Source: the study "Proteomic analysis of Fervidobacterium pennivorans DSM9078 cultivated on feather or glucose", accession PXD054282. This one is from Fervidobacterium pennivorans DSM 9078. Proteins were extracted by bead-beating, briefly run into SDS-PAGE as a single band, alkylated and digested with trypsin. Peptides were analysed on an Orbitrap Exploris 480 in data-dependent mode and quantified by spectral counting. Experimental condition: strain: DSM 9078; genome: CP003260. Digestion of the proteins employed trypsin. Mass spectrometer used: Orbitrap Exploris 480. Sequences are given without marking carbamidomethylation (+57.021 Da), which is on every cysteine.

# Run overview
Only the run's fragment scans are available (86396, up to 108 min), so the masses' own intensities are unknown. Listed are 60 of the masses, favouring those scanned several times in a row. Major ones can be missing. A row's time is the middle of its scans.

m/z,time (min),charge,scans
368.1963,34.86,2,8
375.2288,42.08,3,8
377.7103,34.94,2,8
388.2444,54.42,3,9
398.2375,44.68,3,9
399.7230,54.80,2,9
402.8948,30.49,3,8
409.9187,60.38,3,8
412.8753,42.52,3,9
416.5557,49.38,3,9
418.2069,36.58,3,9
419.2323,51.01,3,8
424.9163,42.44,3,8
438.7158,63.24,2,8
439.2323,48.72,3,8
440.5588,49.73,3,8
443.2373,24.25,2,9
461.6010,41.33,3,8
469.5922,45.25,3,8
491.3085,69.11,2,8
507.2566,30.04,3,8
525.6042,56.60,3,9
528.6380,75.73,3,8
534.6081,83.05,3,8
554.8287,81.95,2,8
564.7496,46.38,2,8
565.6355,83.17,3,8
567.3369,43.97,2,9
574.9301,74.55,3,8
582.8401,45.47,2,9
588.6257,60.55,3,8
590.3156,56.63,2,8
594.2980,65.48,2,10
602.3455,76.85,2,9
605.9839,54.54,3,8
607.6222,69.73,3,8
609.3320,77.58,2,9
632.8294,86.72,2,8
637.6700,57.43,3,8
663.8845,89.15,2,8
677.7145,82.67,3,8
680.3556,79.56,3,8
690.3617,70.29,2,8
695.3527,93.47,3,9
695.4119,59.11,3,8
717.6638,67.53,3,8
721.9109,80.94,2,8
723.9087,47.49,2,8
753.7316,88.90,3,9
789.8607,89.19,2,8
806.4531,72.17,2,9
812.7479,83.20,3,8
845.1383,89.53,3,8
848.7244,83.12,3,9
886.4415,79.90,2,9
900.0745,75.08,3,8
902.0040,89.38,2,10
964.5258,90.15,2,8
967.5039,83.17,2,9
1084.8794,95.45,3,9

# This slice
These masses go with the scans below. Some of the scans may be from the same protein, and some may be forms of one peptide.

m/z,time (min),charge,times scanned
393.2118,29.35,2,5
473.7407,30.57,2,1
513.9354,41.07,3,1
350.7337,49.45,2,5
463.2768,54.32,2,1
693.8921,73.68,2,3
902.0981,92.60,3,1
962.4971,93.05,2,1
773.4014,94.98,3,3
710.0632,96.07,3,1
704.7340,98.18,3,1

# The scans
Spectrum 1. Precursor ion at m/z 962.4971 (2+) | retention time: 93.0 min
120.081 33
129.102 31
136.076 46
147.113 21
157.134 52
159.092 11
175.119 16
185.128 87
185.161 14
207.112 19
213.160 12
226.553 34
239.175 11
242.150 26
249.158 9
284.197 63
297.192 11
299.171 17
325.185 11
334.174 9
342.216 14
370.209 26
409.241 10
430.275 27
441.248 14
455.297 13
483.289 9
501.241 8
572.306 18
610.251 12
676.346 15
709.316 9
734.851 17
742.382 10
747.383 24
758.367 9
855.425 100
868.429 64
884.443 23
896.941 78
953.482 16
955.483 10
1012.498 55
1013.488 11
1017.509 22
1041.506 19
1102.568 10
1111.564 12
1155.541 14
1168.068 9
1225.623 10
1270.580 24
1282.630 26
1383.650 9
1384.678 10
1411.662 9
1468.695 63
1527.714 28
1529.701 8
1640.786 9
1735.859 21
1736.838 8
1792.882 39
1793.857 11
Candidate: AIVLGSLDNWPGEYYVK
ID confidence: very high
From: Glycoside hydrolase, end-alpha-1,4-polygalactosaminidase (Ferpe_0233, H9UA39)
Identified fragments:
m/z 855.425: y7
m/z 185.128: b2
m/z 284.197: b3
m/z 157.134: a2
m/z 136.076: Y immonium
m/z 129.102: y1-H2O
m/z 1527.714: y13
m/z 1270.580: y10
m/z 147.113: y1
m/z 1041.506: y8
m/z 572.306: y4
m/z 953.482: prec-H2O^2+
m/z 1155.541: y9
m/z 610.251: int(PGEYY)
m/z 159.092: W immonium
m/z 409.241: y3
m/z 758.367: y6
m/z 1640.786: y14
m/z 709.316: int(PGEYYV)
m/z 1383.650: y11

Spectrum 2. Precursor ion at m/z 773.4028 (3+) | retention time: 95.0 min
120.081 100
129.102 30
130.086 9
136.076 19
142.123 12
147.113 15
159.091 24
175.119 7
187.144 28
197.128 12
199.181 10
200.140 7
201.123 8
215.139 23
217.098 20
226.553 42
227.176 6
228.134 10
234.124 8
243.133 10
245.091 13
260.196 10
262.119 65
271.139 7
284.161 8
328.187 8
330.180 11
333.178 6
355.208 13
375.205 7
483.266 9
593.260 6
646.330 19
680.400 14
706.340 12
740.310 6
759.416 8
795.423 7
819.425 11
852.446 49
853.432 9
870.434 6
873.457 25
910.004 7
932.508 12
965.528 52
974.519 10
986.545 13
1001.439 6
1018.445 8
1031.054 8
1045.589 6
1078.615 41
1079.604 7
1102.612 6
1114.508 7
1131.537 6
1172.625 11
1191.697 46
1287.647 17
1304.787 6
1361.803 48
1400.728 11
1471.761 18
Candidate: ITSAGFNGVALDWINIYQHAK
ID confidence: very high
From: Glycoside hydrolase, end-alpha-1,4-polygalactosaminidase (Ferpe_0233, H9UA39)
Identified fragments:
m/z 120.081: F immonium
m/z 129.102: y1-H2O
m/z 187.144: a2
m/z 873.457: y7
m/z 159.091: W immonium
m/z 215.139: b2
m/z 136.076: Y immonium
m/z 646.330: y5
m/z 1471.761: y12
m/z 1287.647: y10
m/z 147.113: y1
m/z 986.545: y8
m/z 355.208: y3
m/z 197.128: b2-H2O
m/z 1172.625: y9
m/z 1400.728: y11
m/z 228.134: int(GVA)
m/z 130.086: y1-NH3
m/z 483.266: y4
m/z 284.161: b3-H2O
m/z 201.123: y2-NH3
m/z 759.416: y6
m/z 200.140: y2-H2O
m/z 271.139: int(NGV)

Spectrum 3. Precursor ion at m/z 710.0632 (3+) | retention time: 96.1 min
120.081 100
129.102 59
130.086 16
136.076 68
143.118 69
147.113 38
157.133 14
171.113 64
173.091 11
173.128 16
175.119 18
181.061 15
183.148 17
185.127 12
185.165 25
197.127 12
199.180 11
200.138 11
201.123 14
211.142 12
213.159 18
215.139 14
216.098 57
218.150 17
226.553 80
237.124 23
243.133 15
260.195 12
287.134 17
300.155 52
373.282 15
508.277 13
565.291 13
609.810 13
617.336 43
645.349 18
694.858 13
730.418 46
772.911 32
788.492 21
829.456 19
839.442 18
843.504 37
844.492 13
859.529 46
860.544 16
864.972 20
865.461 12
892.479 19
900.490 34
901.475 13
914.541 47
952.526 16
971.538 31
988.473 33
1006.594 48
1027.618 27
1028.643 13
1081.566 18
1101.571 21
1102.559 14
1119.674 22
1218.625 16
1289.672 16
Candidate: M[+15.9949]KELVENAGILALLNSIQR
ID confidence: high
From: Transcriptional regulator (Ferpe_0391, H9UAI8)
Identified fragments:
m/z 914.541: y8
m/z 730.418: y6
m/z 617.336: b5
m/z 843.504: y7
m/z 988.473: b9
m/z 1027.618: y9
m/z 1101.571: b10
m/z 175.119: y1

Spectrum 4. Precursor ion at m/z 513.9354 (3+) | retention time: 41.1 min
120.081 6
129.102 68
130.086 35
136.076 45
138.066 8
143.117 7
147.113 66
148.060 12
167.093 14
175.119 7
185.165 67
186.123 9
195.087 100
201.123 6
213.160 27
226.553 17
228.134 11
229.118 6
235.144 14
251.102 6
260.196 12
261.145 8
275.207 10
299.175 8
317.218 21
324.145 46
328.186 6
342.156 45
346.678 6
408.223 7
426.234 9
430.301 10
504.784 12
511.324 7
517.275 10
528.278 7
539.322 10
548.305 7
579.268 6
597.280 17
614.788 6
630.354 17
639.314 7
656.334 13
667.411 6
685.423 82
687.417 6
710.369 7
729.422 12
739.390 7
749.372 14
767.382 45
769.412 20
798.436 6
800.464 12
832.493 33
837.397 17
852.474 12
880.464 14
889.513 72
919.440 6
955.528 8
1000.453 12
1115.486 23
Candidate: LVVIDYSSDGTDKK
ID confidence: very high
From: Glycoside hydrolase, end-alpha-1,4-polygalactosaminidase (Ferpe_0233, H9UA39)
Identified fragments:
m/z 129.102: y1-H2O
m/z 185.165: a2
m/z 147.113: y1
m/z 136.076: Y immonium
m/z 130.086: y1-NH3
m/z 213.160: b2
m/z 1115.486: y10
m/z 837.397: y8
m/z 1000.453: y9
m/z 275.207: y2
m/z 548.305: y5
m/z 614.788: y11^2+
m/z 328.186: int(VID)

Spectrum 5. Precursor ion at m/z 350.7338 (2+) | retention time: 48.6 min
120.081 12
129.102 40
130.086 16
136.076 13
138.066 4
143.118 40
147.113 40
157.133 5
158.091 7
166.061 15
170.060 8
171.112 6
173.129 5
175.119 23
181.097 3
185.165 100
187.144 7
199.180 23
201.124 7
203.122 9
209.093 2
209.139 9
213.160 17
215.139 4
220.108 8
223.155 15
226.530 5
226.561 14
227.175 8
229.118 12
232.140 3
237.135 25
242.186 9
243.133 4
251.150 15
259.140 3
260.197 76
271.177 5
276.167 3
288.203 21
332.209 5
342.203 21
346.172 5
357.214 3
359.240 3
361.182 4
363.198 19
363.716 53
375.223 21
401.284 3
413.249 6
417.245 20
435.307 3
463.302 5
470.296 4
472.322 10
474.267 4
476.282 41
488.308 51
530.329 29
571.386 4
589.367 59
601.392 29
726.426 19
Candidate: unknown
Part of the spectrum fits: LLVHLISTR (3+), giving y1 175.119, b2 227.175, y2 276.167, y3 363.198, b4 463.302, y4 476.282, y5 589.367, y6 726.426

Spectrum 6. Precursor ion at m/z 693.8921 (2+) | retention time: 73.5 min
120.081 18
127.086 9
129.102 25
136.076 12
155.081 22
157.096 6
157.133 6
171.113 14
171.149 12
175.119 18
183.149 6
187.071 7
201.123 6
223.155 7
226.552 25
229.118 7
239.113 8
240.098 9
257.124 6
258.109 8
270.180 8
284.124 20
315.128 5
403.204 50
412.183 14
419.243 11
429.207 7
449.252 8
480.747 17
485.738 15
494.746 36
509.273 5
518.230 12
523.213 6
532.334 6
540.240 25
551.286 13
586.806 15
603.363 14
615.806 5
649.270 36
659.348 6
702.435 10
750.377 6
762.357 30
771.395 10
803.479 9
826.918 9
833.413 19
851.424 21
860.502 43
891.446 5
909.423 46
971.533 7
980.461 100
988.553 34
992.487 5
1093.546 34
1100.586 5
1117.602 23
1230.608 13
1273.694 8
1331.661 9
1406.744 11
Candidate: IGVEQGTVAIMLR
ID confidence: very high
From: Transcriptional regulator (Ferpe_0391, H9UAI8)
Identified fragments:
m/z 860.502: y8
m/z 988.553: y9
m/z 1117.602: y10
m/z 175.119: y1
m/z 603.363: y5
m/z 171.113: b2
m/z 419.243: y3
m/z 702.435: y6
m/z 803.479: y7
m/z 270.180: b3
m/z 1273.694: y12
m/z 971.533: y9-NH3
m/z 315.128: int(EQG)
m/z 509.273: b5-H2O
m/z 1100.586: y10-NH3
Likely also present: PGEQQPLTHIAFIMDGNGR (3+), giving b2 155.081, b3 284.124, y4 403.204, b4 412.183, y5 518.230, b5 540.240, y6 649.270, b7 750.377, y7 762.357, b8 851.424, y8 909.423, y9 980.461, y10 1093.546, y11 1230.608

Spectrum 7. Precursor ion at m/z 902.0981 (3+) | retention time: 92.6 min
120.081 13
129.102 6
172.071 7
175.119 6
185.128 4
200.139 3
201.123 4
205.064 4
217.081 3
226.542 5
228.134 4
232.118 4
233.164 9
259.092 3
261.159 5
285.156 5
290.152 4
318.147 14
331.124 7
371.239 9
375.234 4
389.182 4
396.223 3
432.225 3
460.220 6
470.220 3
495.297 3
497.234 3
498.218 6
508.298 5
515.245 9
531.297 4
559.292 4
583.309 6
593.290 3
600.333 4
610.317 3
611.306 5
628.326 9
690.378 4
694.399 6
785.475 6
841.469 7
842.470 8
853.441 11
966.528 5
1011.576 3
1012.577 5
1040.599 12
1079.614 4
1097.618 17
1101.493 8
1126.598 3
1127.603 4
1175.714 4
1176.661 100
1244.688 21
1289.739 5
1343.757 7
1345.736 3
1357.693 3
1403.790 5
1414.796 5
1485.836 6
Candidate: NGITVLSIEYIDNGNPFDNMNAHR
ID confidence: very low
From: Glycoside hydrolase, end-alpha-1,4-polygalactosaminidase (Ferpe_0233, H9UA39), if the peptide is right
Identified fragments:
m/z 120.081: F immonium
m/z 1101.493: y9
m/z 172.071: b2
m/z 175.119: y1
m/z 285.156: b3
Likely also present: M[+15.9949]GIAAVFGPGTPISEIVK (2+), giving b2 205.064, b3 318.147, b5 460.220, b6 559.292, y7 785.475, y10 1040.599, y11 1097.618, y12 1244.688, y13 1343.757, y14 1414.796, y15 1485.836

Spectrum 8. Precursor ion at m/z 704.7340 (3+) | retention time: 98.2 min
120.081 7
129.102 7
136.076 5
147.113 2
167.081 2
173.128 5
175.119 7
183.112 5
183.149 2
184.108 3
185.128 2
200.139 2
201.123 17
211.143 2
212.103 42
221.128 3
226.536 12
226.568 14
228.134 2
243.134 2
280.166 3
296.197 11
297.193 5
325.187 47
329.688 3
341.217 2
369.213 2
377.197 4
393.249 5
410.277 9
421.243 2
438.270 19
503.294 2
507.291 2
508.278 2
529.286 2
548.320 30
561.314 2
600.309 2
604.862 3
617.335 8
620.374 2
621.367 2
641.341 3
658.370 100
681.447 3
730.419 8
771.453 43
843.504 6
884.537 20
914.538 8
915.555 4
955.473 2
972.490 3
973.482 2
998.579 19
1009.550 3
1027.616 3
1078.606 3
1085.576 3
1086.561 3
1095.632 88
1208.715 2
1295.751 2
Compared with scan 3, the neutral mass is about 15.99 Da lighter. Recurring here: scan 3's y1, y6, y7, y8 and y9. Moved by the same mass: scan 3's b9 to 972.490, b10 to 1085.576.
Candidate: MKELVENAGILALLNSIQR
ID confidence: high
From: Transcriptional regulator (Ferpe_0391, H9UAI8)
Identified fragments:
m/z 730.419: y6
m/z 617.335: y5
m/z 914.538: y8
m/z 175.119: y1
m/z 843.504: y7
m/z 1085.576: b10
m/z 972.490: b9
m/z 1027.616: y9
m/z 600.309: y5-NH3
m/z 503.294: y4
Likely also present: ISIPNILPAIAMR (2+), giving b2 201.123, y3 377.197, y5 561.314, y6 658.370, y7 771.453, y8 884.537, y9 998.579, y10 1095.632, y11 1208.715, y12 1295.751

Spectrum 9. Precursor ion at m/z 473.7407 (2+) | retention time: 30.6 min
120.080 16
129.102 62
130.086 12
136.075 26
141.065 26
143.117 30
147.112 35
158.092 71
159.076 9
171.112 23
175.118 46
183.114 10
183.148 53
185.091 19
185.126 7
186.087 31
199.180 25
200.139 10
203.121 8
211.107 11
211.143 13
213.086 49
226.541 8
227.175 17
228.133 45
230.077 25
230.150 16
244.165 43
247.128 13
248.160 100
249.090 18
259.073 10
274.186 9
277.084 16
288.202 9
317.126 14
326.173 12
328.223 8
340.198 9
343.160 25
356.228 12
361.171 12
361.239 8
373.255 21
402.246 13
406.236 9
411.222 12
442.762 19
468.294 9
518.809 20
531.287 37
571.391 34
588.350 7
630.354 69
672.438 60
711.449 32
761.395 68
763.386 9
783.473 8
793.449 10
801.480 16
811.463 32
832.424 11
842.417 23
Candidate: NAMVENLR
ID confidence: very high
From: Glycoside hydrolase, end-alpha-1,4-polygalactosaminidase (Ferpe_0233, H9UA39)
Identified fragments:
m/z 158.092: a2
m/z 630.354: y5
m/z 761.395: y6
m/z 175.118: y1
m/z 531.287: y4
m/z 186.087: b2
m/z 343.160: int(VEN)
m/z 317.126: b3
m/z 402.246: y3
m/z 832.424: y7
m/z 288.202: y2

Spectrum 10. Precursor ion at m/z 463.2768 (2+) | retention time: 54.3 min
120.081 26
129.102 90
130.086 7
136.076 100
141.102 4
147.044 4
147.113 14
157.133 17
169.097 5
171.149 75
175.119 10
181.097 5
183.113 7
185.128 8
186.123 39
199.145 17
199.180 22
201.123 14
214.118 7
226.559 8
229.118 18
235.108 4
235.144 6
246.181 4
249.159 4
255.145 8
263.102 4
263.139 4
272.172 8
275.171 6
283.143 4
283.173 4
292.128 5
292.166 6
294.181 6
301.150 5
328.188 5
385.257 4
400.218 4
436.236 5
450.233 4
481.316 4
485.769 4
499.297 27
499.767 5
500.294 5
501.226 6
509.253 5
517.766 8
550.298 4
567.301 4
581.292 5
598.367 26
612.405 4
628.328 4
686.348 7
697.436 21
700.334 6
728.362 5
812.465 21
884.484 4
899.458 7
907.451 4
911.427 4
Candidate: LDVVNIPR
ID confidence: very high
From: Glycoside hydrolase, end-alpha-1,4-polygalactosaminidase (Ferpe_0233, H9UA39)
Identified fragments:
m/z 499.297: y4
m/z 598.367: y5
m/z 697.436: y6
m/z 812.465: y7
m/z 229.118: b2
m/z 201.123: a2
m/z 175.119: y1
m/z 272.172: y2
m/z 255.145: y2-NH3
m/z 328.188: b3
m/z 385.257: y3

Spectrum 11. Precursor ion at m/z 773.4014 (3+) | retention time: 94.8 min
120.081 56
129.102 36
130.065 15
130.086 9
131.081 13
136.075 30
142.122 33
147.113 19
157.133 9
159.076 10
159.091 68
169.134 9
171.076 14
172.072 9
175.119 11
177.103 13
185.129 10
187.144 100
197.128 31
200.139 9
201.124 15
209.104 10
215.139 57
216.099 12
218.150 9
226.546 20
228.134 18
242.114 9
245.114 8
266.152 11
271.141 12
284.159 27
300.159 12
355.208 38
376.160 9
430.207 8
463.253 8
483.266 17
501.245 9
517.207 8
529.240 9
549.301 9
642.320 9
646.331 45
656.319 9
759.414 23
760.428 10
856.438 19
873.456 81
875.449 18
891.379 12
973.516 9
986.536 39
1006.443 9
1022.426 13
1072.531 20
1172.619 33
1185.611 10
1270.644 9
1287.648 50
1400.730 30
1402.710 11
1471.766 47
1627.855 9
The same precursor as scan 2 and at about the same time. Recurring here: scan 2's y5, y6, y7, y8, y9, y10, y11 and y12.
Candidate: ITSAGFNGVALDWINIYQHAK
ID confidence: very high
From: Glycoside hydrolase, end-alpha-1,4-polygalactosaminidase (Ferpe_0233, H9UA39)
Identified fragments:
m/z 187.144: a2
m/z 873.456: y7
m/z 159.091: W immonium
m/z 215.139: b2
m/z 120.081: F immonium
m/z 1287.648: y10
m/z 1471.766: y12
m/z 646.331: y5
m/z 986.536: y8
m/z 355.208: y3
m/z 129.102: y1-H2O
m/z 1172.619: y9
m/z 197.128: b2-H2O
m/z 136.075: Y immonium
m/z 1400.730: y11
m/z 284.159: b3-H2O
m/z 759.414: y6
m/z 147.113: y1
m/z 856.438: y7-NH3
m/z 228.134: int(IN)
m/z 483.266: y4
m/z 201.124: y2-NH3
m/z 131.081: int(SA-CO)
m/z 271.141: int(NGV)
m/z 216.099: int(SAG)
m/z 209.104: int(HA)
m/z 185.129: int(AL)
m/z 159.076: int(SA)
m/z 1627.855: y14
m/z 218.150: y2
m/z 172.072: int(NG)
m/z 130.086: y1-NH3
m/z 376.160: int(GFNG)
m/z 157.133: int(AL-CO)
m/z 529.240: int(DWIN)
m/z 200.139: y2-H2O

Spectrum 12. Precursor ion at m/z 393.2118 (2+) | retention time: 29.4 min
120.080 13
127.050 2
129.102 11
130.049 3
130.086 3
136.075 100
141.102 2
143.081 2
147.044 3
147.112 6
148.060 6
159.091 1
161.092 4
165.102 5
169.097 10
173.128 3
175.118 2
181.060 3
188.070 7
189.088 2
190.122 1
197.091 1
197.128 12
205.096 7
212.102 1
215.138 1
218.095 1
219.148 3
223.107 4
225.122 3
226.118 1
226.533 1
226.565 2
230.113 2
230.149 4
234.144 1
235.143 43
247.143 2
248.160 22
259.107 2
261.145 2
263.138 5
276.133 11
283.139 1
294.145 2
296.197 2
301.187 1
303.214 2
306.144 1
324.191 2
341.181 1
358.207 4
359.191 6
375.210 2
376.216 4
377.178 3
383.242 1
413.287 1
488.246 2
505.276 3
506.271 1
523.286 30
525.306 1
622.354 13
Candidate: no peptide assigned

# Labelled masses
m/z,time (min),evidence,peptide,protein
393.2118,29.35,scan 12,unknown,-
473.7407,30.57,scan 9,NAMVENLR,"Glycoside hydrolase, end-alpha-1,4-polygalactosaminidase (H9UA39)"
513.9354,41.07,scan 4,LVVIDYSSDGTDKK,"Glycoside hydrolase, end-alpha-1,4-polygalactosaminidase (H9UA39)"
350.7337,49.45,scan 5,unknown,-
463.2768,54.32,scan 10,LDVVNIPR,"Glycoside hydrolase, end-alpha-1,4-polygalactosaminidase (H9UA39)"
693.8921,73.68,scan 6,IGVEQGTVAIMLR,Transcriptional regulator (H9UAI8)
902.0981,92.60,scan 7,NGITVLSIEYIDNGNPFDNMNAHR (only a guess),"Glycoside hydrolase, end-alpha-1,4-polygalactosaminidase (H9UA39), if the peptide is right"
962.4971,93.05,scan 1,AIVLGSLDNWPGEYYVK,"Glycoside hydrolase, end-alpha-1,4-polygalactosaminidase (H9UA39)"
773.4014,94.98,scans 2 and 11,ITSAGFNGVALDWINIYQHAK,"Glycoside hydrolase, end-alpha-1,4-polygalactosaminidase (H9UA39)"
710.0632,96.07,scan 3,M[+15.9949]KELVENAGILALLNSIQR,Transcriptional regulator (H9UAI8)
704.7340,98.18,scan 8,MKELVENAGILALLNSIQR,Transcriptional regulator (H9UAI8)

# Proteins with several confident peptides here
- Scans 1, 2, 4, 9, 10 and 11: 5 peptides of Glycoside hydrolase, end-alpha-1,4-polygalactosaminidase (Ferpe_0233, H9UA39). These scans cover residues 54-67, 106-122, 139-159, 173-180 and 292-299 of its 305 residues. Scan 7 may belong here too.
- Scans 3, 6 and 8: 2 peptides of Transcriptional regulator (Ferpe_0391, H9UAI8). These scans cover residues 1-19 and 61-73 of its 154 residues.